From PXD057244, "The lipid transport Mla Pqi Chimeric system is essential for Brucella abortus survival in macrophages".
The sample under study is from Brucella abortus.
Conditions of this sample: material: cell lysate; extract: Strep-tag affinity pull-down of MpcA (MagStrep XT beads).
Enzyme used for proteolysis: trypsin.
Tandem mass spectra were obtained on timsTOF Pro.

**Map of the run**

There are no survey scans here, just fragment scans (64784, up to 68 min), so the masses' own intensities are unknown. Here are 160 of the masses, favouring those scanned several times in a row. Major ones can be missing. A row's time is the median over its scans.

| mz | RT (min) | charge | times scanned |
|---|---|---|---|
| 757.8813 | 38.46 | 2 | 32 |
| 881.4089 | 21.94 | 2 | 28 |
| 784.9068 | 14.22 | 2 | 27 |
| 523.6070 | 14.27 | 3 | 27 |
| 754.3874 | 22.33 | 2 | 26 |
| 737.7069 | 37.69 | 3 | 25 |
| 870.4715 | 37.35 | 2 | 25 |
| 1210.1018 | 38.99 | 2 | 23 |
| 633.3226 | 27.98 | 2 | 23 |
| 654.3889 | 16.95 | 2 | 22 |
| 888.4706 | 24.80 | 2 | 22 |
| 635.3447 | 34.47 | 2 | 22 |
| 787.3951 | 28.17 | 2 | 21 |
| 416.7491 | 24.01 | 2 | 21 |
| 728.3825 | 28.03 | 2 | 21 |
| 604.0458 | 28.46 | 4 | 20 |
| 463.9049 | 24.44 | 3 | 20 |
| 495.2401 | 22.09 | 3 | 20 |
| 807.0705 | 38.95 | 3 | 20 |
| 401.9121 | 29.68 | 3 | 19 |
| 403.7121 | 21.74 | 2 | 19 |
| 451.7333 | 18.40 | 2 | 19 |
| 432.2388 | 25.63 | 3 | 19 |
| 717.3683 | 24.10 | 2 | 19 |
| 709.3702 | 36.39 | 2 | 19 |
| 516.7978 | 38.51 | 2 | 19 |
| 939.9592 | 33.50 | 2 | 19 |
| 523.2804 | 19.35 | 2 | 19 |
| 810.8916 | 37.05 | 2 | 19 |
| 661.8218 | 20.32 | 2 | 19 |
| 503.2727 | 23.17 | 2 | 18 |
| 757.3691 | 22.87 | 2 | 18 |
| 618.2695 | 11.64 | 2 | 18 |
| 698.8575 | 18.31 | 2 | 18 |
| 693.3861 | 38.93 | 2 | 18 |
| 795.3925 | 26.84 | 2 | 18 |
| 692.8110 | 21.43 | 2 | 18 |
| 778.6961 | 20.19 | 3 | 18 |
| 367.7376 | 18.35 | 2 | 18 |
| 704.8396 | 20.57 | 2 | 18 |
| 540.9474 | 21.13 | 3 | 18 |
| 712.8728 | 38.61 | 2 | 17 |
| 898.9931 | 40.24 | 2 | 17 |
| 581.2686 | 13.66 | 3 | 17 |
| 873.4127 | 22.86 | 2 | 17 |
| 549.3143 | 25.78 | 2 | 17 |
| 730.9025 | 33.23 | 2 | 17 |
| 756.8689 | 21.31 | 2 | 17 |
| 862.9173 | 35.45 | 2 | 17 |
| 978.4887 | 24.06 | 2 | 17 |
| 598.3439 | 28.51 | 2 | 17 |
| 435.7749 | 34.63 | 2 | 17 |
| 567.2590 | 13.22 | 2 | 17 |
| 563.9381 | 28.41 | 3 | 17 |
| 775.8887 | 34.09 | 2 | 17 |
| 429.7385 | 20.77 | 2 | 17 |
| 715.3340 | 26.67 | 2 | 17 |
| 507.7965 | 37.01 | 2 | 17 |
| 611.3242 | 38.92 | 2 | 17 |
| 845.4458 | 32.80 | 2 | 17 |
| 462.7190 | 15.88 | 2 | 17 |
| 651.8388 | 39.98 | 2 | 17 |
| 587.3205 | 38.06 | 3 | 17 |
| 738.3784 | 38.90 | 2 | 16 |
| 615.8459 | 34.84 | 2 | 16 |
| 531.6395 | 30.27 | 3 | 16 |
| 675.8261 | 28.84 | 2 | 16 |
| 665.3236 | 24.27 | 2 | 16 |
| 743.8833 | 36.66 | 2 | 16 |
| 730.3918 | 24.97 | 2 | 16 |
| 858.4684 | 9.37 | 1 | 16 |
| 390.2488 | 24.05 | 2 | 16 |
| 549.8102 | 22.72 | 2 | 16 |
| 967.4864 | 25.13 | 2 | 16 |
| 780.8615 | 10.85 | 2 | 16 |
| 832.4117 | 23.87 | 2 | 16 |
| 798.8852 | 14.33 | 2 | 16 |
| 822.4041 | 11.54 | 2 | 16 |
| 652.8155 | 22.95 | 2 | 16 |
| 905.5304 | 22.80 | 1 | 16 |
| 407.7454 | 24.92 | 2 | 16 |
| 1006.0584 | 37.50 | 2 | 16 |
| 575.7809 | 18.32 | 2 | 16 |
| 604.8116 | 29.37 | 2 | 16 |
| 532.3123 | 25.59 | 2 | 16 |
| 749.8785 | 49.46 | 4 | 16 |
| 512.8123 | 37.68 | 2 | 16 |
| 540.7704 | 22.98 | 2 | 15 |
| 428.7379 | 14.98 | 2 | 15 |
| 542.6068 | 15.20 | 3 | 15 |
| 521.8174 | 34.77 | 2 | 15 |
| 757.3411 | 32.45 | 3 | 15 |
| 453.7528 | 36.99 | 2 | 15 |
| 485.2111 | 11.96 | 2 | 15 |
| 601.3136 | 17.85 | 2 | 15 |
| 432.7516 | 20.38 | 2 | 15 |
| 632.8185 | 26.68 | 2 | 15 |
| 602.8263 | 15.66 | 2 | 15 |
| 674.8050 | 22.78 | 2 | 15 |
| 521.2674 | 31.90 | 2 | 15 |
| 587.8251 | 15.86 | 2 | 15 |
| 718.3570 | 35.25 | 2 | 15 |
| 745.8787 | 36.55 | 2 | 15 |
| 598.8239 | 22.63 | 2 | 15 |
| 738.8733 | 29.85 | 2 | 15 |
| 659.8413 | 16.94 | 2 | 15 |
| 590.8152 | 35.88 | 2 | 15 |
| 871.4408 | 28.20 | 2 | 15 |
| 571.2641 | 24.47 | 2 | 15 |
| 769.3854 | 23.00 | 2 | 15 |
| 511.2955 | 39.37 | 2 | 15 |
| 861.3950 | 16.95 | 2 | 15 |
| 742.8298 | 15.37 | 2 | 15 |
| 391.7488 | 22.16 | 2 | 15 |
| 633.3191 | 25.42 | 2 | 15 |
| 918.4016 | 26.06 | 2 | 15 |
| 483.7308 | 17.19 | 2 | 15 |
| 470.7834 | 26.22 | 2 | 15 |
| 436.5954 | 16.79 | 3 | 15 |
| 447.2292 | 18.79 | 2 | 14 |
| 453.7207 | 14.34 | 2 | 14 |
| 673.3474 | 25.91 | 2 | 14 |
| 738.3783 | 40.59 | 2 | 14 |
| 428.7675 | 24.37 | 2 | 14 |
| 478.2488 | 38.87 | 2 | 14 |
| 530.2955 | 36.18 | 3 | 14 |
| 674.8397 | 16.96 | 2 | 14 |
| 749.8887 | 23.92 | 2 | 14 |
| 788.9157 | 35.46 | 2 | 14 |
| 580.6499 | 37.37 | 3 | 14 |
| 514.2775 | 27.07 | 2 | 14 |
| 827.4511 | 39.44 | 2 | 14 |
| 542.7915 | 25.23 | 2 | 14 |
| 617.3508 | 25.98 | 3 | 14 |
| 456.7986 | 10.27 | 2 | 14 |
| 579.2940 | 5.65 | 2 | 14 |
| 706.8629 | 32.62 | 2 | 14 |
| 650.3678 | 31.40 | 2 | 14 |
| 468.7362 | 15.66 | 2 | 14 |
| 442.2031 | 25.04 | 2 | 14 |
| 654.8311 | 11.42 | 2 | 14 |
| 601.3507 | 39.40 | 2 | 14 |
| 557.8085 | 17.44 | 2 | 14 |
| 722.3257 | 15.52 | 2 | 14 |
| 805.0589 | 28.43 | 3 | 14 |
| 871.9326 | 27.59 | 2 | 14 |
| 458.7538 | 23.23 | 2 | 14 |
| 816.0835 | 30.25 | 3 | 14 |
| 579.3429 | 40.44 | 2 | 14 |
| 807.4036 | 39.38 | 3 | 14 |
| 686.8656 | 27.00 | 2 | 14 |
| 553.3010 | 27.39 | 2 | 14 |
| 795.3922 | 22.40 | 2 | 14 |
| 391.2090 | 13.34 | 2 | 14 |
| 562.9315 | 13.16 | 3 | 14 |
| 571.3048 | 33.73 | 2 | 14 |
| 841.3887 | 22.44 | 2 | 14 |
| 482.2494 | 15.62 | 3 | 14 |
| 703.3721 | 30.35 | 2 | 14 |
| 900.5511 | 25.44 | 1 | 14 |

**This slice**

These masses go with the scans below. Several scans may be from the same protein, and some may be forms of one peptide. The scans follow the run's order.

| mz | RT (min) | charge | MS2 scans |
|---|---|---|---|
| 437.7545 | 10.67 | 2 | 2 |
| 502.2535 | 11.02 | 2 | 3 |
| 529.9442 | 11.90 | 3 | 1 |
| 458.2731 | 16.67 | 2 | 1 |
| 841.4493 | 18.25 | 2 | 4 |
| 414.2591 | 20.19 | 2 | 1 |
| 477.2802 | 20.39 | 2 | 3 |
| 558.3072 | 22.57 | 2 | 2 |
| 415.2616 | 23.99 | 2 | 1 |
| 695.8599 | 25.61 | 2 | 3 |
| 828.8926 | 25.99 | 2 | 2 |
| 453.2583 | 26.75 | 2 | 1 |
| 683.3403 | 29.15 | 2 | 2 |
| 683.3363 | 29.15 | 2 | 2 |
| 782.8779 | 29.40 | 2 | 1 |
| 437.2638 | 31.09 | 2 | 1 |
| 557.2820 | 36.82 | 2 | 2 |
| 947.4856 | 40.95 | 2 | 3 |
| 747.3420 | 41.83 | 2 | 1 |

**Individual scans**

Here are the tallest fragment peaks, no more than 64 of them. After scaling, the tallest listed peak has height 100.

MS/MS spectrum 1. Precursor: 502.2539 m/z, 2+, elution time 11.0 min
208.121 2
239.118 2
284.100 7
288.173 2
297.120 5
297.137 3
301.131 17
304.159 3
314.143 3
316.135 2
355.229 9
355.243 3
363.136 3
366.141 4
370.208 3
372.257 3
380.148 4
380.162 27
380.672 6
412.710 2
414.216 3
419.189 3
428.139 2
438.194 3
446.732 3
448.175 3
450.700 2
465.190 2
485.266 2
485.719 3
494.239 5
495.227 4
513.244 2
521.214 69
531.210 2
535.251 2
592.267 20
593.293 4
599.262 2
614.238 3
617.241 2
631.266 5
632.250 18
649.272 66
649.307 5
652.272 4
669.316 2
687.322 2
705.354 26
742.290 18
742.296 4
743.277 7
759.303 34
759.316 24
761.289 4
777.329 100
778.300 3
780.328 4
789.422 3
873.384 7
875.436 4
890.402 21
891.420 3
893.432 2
Fragment annotation: [(304.16, "y2+"), (314.14, "internal-QQG"), (316.14, "y5-H2O++"), (355.23, "b3+"), (370.21, "internal-LQQ"), (380.16, "y6-H2O++"), (521.21, "y4+"), (631.27, "y5-H2O+"), (632.25, "y5-NH3+"), (649.27, "y5+"), (759.32, "y6-H2O+"), (777.33, "y6+"), (873.38, "y7-NH3+"), (890.40, "y7+")]
Peptide: LLQQGC[Carbamidomethyl]ER [firm]

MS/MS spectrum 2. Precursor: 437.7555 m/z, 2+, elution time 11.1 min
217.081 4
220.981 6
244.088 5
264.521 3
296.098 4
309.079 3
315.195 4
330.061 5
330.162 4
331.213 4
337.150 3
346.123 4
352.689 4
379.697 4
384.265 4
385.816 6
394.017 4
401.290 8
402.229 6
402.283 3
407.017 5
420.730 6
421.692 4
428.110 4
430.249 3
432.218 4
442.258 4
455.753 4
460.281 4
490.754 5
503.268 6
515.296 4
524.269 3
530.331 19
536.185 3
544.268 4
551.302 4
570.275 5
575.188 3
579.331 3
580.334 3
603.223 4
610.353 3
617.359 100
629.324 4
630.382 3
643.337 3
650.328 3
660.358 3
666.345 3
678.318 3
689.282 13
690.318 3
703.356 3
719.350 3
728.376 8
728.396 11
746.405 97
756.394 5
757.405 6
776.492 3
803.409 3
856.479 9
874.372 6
Fragment annotation: [(217.08, "internal-ES"), (346.12, "internal-ESE"), (384.27, "y3-NH3+"), (401.29, "y3+"), (530.33, "y4+"), (570.28, "b5-NH3+"), (617.36, "y5+"), (728.40, "y6-H2O+"), (746.41, "y6+")]
Peptide: KESEILR [good]

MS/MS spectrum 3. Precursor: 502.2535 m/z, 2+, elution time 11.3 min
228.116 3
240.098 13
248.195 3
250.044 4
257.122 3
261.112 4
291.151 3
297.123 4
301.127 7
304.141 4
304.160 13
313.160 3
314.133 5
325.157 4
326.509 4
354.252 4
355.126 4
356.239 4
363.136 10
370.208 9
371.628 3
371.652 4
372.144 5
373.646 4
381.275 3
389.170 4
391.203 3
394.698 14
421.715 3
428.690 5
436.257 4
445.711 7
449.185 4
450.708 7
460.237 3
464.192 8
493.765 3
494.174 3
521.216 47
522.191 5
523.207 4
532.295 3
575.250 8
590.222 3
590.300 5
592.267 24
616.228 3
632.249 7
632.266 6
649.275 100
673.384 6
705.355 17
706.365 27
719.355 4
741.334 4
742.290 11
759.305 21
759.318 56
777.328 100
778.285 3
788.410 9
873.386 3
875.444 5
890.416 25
Same precursor as scan 1 and at about the same time. The peaks in common include that scan's y2+, y4+, y5+, y6+ and y7+.
Fragment annotation: [(257.12, "internal-QQ"), (261.11, "y4++"), (304.16, "y2+"), (370.21, "internal-LQQ"), (389.17, "y6++"), (445.71, "y7++"), (464.19, "y3+"), (521.22, "y4+"), (632.25, "y5-NH3+"), (649.28, "y5+"), (759.32, "y6-H2O+"), (777.33, "y6+"), (873.39, "y7-NH3+"), (890.42, "y7+")]
Peptide: LLQQGC[Carbamidomethyl]ER [firm]

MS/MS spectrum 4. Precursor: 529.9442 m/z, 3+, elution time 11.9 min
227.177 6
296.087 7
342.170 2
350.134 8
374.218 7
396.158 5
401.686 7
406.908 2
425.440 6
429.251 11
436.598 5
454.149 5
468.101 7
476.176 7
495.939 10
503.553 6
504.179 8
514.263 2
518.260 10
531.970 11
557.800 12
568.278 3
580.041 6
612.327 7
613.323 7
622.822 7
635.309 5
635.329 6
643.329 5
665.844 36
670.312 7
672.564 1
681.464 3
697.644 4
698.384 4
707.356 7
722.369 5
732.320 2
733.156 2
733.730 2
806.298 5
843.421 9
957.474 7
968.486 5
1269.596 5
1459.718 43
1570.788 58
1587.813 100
Fragment annotation: [(374.22, "y3+"), (557.80, "y10++"), (613.32, "y11-H2O++"), (643.33, "b12++"), (665.84, "y12++"), (707.36, "b13++"), (732.32, "y7+"), (1459.72, "y13+"), (1587.81, "precursor+")]
Peptide: KESEILRGEGDAQR [firm]

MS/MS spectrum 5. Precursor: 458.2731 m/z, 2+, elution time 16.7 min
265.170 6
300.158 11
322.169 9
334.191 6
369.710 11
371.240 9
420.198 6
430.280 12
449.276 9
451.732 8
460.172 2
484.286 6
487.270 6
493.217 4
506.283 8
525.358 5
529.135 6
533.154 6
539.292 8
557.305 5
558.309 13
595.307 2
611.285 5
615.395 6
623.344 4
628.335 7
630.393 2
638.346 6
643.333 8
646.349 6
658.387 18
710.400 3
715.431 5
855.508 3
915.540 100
Fragment annotation: [(300.16, "internal-LDA"), (371.24, "b3+"), (430.28, "y4+"), (449.28, "precursor-H2O++"), (539.29, "b5-H2O+"), (557.31, "b5+"), (628.34, "b6+"), (658.39, "y6+"), (915.54, "precursor+")]
Peptide: TRLDAALR [firm]

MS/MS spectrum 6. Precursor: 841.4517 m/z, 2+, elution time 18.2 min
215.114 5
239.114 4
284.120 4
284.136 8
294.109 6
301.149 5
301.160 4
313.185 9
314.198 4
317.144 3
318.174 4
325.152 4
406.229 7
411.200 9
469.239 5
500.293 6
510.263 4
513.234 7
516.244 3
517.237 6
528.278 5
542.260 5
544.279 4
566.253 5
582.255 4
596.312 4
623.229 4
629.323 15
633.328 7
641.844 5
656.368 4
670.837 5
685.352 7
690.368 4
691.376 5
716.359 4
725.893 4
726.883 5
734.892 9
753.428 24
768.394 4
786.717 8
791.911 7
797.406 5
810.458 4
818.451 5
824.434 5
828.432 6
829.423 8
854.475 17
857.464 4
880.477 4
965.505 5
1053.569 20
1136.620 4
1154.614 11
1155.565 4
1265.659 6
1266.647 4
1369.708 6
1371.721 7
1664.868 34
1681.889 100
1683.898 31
Fragment annotation: [(301.15, "internal-NVS"), (313.19, "b3+"), (317.14, "internal-SQT"), (406.23, "y4+"), (510.26, "b5-H2O+"), (528.28, "b5+"), (629.32, "b6+"), (633.33, "y12-NH3++"), (641.84, "y12++"), (656.37, "y6+"), (685.35, "y13++"), (725.89, "y14-H2O++"), (734.89, "y14++"), (753.43, "y7+"), (768.39, "b15++"), (791.91, "y15++"), (828.43, "b8+"), (854.48, "y8+"), (965.51, "y9-NH3+"), (1053.57, "y10+"), (1136.62, "y11-H2O+"), (1154.61, "y11+"), (1265.66, "y12-NH3+"), (1369.71, "y13+"), (1681.89, "precursor+")]
Peptide: VNVSQTAQTPLHTSAK [firm]

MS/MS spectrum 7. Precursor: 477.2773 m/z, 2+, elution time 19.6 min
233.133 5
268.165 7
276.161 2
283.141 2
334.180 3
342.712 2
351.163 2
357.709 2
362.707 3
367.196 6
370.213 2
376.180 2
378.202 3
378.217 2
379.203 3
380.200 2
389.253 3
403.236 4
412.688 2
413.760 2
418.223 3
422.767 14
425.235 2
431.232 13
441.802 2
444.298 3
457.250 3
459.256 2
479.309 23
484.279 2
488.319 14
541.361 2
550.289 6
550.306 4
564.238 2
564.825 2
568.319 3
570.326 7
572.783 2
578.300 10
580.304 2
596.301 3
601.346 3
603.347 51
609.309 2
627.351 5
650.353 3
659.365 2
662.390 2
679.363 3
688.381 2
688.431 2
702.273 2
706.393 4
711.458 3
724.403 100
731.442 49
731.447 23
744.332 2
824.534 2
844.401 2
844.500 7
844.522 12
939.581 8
Fragment annotation: [(268.17, "internal-PGI"), (362.71, "y6++"), (367.20, "b4-NH3+"), (431.23, "internal-PGIY"), (457.25, "y3+"), (570.33, "y4+"), (578.30, "internal-PGIYF"), (627.35, "y5+"), (724.40, "y6+")]
Peptide: TKPGIYFK [good]

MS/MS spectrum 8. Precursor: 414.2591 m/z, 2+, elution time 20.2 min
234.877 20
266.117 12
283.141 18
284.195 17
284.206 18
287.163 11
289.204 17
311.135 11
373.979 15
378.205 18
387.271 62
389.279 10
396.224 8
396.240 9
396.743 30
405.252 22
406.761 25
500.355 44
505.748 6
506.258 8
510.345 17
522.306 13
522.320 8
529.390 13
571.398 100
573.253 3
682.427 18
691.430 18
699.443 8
Fragment annotation: [(284.20, "internal-AIV"), (311.14, "b3-NH3+"), (387.27, "y3+"), (405.25, "precursor-H2O++"), (500.36, "y4+"), (522.31, "b5-H2O+"), (571.40, "y5+"), (682.43, "y6-NH3+"), (699.44, "y6+")]
Peptide: QQAIVLR [firm]

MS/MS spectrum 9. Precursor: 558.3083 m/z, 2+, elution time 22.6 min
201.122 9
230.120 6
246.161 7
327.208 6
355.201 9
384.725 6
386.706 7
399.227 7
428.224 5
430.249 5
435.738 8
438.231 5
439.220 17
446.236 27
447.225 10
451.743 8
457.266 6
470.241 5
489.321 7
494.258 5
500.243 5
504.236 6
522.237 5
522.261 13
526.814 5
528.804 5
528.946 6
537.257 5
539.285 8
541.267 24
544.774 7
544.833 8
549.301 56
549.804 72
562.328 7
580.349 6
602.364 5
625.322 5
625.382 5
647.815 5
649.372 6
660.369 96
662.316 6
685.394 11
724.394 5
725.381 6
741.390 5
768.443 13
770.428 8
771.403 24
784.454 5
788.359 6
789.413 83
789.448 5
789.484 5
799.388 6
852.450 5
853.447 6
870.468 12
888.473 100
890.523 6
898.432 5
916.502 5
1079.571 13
Fragment annotation: [(246.16, "y2+"), (327.21, "b3+"), (428.22, "y4-H2O+"), (435.74, "y8-H2O++"), (438.23, "b4-H2O+"), (439.22, "b4-NH3+"), (446.24, "y4+"), (539.29, "b5-H2O+"), (549.30, "precursor-H2O++"), (549.80, "precursor-H2O++ iso1"), (660.37, "y6+"), (724.39, "b7-NH3+"), (771.40, "y7-H2O+"), (789.41, "y7+"), (852.45, "b8-H2O+"), (870.47, "b8+"), (888.47, "y8+")]
Peptide: QVVETLAEAR [firm]

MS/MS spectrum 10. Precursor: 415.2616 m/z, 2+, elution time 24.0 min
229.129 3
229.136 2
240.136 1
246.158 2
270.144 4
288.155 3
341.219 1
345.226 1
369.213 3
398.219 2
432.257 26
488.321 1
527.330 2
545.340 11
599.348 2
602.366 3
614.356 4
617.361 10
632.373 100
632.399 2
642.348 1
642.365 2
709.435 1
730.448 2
Fragment annotation: [(488.32, "y4+"), (599.35, "y5-H2O+"), (617.36, "y5+"), (730.45, "y6+")]
Peptide: VIETLVR [good]

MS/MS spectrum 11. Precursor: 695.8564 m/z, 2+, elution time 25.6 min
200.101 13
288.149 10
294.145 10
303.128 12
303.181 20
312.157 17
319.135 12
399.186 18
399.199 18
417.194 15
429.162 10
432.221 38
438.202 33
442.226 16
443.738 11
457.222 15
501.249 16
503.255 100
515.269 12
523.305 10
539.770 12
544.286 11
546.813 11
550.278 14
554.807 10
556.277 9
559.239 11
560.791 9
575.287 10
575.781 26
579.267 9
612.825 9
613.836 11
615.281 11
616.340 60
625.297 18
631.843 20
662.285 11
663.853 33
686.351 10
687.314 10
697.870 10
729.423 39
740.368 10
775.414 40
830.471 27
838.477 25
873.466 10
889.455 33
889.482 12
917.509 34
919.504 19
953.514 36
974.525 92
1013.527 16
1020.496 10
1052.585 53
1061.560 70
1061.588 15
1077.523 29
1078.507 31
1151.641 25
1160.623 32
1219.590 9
Fragment annotation: [(303.18, "y2+"), (312.16, "b3-H2O+"), (399.19, "b4-H2O+"), (417.19, "b4+"), (432.22, "y3+"), (442.23, "internal-LAEQ"), (503.26, "y4+"), (616.34, "y5+"), (729.42, "y6+"), (830.47, "y7+"), (917.51, "y8+"), (974.53, "y9+"), (1061.56, "y10+"), (1160.62, "y11+")]
Peptide: ETVSGSTLLAEQR [good]
Probably co-isolated: AVAAGMNPM[Oxidation]DLKR, 2+, precursor 695.35. Ions: b6+ 501.25, y6+ 775.41, y7+ 889.46, y8+ 1020.50, y9+ 1077.52, y11+ 1219.59

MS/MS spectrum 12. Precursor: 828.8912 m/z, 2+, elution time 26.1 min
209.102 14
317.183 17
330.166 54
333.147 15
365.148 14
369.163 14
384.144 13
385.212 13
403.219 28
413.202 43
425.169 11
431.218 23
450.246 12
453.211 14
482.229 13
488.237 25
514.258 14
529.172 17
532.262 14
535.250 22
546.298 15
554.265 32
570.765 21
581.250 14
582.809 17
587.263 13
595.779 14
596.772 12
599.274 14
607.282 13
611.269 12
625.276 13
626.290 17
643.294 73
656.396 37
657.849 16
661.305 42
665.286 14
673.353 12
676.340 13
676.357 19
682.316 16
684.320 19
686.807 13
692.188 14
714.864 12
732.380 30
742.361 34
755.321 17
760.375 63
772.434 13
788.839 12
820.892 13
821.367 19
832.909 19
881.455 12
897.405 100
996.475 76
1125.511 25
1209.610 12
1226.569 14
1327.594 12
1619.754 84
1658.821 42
Fragment annotation: [(330.17, "b3+"), (403.22, "a4+"), (413.20, "b4-H2O+"), (431.22, "b4+"), (453.21, "y3+"), (514.26, "b5-H2O+"), (532.26, "b5+"), (554.27, "y4+"), (643.29, "b6-H2O+"), (661.31, "b6+"), (665.29, "y5-NH3+"), (682.32, "y5+"), (732.38, "a7+"), (742.36, "b7-H2O+"), (760.38, "b7+"), (897.41, "y7+"), (996.48, "y8+"), (1125.51, "y9+"), (1226.57, "y10+"), (1327.59, "y11+")]
Peptide: TDLTTEVSQQTYDR [firm]

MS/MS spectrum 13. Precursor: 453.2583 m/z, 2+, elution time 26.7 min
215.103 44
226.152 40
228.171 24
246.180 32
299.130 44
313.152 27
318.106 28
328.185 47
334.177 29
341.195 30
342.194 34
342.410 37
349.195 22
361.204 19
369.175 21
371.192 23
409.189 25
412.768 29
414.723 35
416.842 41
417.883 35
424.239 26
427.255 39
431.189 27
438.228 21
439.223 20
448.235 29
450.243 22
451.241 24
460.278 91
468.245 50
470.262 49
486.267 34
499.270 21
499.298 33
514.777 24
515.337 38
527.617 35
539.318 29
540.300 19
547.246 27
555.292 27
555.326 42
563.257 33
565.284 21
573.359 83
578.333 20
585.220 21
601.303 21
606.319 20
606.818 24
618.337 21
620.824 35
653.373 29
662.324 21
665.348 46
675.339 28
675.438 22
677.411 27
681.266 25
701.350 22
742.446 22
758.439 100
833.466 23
Fragment annotation: [(228.17, "y2-H2O+"), (246.18, "y2+"), (361.20, "y3+"), (460.28, "y4+"), (573.36, "y5+"), (758.44, "y7+")]
Peptide: FGQIVDVK [firm]

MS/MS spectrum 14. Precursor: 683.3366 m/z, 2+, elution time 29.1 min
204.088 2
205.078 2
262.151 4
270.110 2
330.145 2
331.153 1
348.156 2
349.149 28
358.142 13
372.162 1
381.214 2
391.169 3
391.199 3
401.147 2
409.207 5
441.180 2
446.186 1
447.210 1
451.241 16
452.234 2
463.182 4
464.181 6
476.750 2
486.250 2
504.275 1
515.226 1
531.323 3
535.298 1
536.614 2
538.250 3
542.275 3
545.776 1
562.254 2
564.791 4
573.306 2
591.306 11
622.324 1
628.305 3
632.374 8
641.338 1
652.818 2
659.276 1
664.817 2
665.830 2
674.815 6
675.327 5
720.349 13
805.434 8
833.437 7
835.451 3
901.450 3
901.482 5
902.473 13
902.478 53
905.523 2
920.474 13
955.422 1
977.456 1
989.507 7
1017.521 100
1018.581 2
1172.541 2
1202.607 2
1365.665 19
Fragment annotation: [(349.15, "b3+"), (391.20, "y3+"), (504.28, "y4+"), (515.23, "b5-H2O+"), (564.79, "y10-NH3++"), (573.31, "y5-H2O+"), (591.31, "y5+"), (628.31, "b6-H2O+"), (674.82, "precursor-NH3++"), (720.35, "y6+"), (833.44, "y7+"), (902.47, "y8-H2O+"), (920.47, "y8+"), (1017.52, "y9+"), (1202.61, "y11+"), (1365.67, "precursor+")]
Peptide: YGQPSIESITDR [firm]

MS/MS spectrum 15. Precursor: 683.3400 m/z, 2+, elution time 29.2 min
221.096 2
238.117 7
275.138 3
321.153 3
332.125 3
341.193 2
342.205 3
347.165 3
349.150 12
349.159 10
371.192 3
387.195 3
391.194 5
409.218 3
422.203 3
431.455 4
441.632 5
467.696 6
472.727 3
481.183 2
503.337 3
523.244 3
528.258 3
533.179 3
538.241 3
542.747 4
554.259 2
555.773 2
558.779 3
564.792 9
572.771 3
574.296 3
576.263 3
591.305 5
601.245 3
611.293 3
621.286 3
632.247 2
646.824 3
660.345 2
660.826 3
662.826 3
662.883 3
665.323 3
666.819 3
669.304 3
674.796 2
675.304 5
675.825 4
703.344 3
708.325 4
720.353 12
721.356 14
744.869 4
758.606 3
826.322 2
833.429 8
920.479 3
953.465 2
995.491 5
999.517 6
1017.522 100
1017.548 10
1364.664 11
The same precursor as scan 14 and at about the same time. The peaks in common include scan 14's b3+, y3+, y5+, y6+, y7+, y8+ and y9+.
Fragment annotation: [(221.10, "b2+"), (321.15, "a3+"), (332.13, "b3-NH3+"), (349.15, "b3+"), (391.19, "y3+"), (591.31, "y5+"), (720.35, "y6+"), (833.43, "y7+"), (920.48, "y8+"), (999.52, "y9-H2O+"), (1017.52, "y9+")]
Peptide: YGQPSIESITDR [firm]

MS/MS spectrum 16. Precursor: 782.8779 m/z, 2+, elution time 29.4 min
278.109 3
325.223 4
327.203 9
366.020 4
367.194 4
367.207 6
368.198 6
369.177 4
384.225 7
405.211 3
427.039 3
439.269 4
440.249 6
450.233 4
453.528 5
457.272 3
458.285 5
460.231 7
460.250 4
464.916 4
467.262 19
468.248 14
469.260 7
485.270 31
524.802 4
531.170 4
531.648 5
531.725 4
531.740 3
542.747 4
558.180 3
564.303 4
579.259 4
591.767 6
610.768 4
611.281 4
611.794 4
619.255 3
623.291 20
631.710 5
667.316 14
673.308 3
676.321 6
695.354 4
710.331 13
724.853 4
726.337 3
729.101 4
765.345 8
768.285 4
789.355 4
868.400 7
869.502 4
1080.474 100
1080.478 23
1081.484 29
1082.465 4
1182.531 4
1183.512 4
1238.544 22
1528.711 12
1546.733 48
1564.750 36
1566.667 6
Fragment annotation: [(327.20, "b3+"), (367.19, "b4-NH3+"), (384.23, "b4+"), (460.23, "y4+"), (467.26, "b5-H2O+"), (468.25, "b5-NH3+"), (485.27, "b5+"), (531.74, "y10-H2O++"), (610.77, "y12-H2O++"), (623.29, "y5+"), (667.32, "y13-H2O++"), (676.32, "y13++"), (710.33, "y6+"), (868.40, "y8+"), (1080.48, "y10+"), (1081.48, "y10+ iso1"), (1238.54, "y12+"), (1564.75, "precursor+")]
Peptide: VNLGTPDGTSYGPMR [firm]

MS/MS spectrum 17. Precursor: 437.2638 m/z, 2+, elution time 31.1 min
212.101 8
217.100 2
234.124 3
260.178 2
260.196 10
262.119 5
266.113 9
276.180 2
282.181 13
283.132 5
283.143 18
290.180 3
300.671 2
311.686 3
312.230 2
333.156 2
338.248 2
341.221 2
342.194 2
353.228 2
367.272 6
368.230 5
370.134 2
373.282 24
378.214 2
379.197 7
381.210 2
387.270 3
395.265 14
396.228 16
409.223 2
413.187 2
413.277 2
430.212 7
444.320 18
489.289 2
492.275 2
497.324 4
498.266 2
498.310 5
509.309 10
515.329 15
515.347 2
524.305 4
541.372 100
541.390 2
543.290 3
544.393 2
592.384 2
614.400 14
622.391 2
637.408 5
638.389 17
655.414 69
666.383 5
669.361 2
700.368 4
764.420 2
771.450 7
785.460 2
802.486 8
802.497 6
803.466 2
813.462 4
Fragment annotation: nothing assigned
Peptide: unassigned

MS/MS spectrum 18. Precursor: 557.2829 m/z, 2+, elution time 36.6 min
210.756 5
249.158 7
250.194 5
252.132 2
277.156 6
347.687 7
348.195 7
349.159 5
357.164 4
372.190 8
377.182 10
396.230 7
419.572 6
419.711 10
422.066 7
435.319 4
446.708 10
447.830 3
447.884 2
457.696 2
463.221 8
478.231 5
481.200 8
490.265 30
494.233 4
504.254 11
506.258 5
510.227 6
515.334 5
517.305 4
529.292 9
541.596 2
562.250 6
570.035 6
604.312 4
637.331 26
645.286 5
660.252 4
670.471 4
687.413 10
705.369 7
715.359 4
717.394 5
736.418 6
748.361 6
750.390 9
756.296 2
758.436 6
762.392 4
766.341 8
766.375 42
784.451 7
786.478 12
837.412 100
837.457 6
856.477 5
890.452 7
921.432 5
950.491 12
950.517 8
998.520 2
Fragment annotation: [(249.16, "a2+"), (277.16, "b2+"), (348.20, "b3+"), (377.18, "y3+"), (463.22, "internal-FLSD"), (490.27, "y4+"), (637.33, "y5+"), (748.36, "y6-H2O+"), (766.38, "y6+"), (837.41, "y7+"), (921.43, "b8-H2O+"), (950.49, "y8+")]
Peptide: YLAEFLSDR [firm]

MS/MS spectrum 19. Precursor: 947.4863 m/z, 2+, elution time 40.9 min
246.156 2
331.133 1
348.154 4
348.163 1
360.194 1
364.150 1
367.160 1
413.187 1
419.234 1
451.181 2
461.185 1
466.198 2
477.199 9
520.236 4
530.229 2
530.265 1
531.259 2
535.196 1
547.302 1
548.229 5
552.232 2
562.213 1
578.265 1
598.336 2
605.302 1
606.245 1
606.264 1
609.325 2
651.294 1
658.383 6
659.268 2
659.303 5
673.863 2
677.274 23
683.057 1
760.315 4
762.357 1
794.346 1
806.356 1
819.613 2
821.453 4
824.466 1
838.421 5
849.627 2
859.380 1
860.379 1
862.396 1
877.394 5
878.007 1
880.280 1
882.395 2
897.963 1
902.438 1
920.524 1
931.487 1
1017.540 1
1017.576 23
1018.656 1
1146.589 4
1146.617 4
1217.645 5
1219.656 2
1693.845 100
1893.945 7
Fragment annotation: [(246.16, "y2+"), (348.15, "internal-PSY"), (360.19, "internal-PVY"), (364.15, "internal-YEA"), (451.18, "internal-SYEA"), (477.20, "internal-PSYE"), (530.27, "b5-H2O+"), (609.33, "y11++"), (658.38, "y6+"), (659.30, "b6-H2O+"), (673.86, "y12++"), (677.27, "internal-PSYEAE"), (821.45, "y7+"), (838.42, "y15-H2O++"), (859.38, "b8-H2O+"), (860.38, "b8-H2O+ iso1"), (877.39, "b8+"), (920.52, "y8+"), (1017.58, "y9+"), (1146.62, "y10+"), (1217.65, "y11+"), (1693.85, "y15+")]
Peptide: TVPSYEAEPVYIDALAR [firm]

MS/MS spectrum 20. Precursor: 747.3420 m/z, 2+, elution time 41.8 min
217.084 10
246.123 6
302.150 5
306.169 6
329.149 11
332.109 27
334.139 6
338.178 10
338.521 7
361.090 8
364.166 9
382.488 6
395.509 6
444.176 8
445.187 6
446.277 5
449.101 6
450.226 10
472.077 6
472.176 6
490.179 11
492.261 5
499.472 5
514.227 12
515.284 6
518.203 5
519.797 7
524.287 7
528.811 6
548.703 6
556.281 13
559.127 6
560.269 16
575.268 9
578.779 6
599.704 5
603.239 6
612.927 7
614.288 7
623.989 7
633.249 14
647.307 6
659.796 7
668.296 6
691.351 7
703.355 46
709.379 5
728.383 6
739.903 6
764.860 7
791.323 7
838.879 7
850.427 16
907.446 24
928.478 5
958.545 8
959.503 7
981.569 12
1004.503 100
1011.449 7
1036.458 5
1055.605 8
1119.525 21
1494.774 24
Fragment annotation: [(217.08, "internal-SE"), (302.15, "internal-PGF"), (332.11, "internal-SED"), (338.18, "y2+"), (472.18, "b5-H2O+"), (490.18, "b5+"), (556.28, "y4+"), (560.27, "y9++"), (659.80, "y11-NH3++"), (668.30, "y11++"), (703.36, "y5+"), (791.32, "b8+"), (850.43, "y6+"), (907.45, "y7+"), (1004.50, "y8+"), (1119.53, "y9+")]
Peptide: SASEDPGFFAFYR [firm]

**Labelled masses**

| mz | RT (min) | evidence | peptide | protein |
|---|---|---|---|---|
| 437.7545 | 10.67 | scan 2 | KESEILR | hflC |
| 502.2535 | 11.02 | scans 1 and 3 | LLQQGC[Carbamidomethyl]ER | hemH |
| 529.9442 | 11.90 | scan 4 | KESEILRGEGDAQR | hflC |
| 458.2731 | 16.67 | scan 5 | TRLDAALR | hflC |
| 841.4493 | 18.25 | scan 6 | VNVSQTAQTPLHTSAK | hemH |
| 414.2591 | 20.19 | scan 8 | QQAIVLR | hflC |
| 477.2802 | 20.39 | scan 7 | TKPGIYFK | hflC |
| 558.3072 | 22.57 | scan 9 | QVVETLAEAR | hflC |
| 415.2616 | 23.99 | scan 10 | VIETLVR | hemH |
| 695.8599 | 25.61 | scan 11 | ETVSGSTLLAEQR | hflC |
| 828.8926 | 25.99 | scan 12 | TDLTTEVSQQTYDR | hflC |
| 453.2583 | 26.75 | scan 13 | FGQIVDVK | hflC |
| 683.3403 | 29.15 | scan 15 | YGQPSIESITDR | hemH |
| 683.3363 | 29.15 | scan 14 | YGQPSIESITDR | hemH |
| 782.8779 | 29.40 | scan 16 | VNLGTPDGTSYGPMR | hemH |
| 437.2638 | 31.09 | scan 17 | not assigned | - |
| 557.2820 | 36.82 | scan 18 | YLAEFLSDR | hemH |
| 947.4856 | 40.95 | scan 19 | TVPSYEAEPVYIDALAR | hemH |
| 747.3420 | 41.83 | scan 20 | SASEDPGFFAFYR | hflC |

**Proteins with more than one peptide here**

- Scans 1, 3, 6, 10, 14, 15, 16, 18 and 19: 7 peptides of Ferrochelatase (hemH, P0A3D8). These scans cover residues 9-24, 33-47, 49-57, 129-148, 185-201 and 339-345 of its 352 residues.
- Scans 2, 4, 5, 7, 8, 9, 11, 12, 13 and 20: 10 peptides of Protein HflC (hflC, Q57CB2). These scans cover residues 31-53, 107-119, 122-129, 175-188, 218-241 and 248-260 of its 300 residues.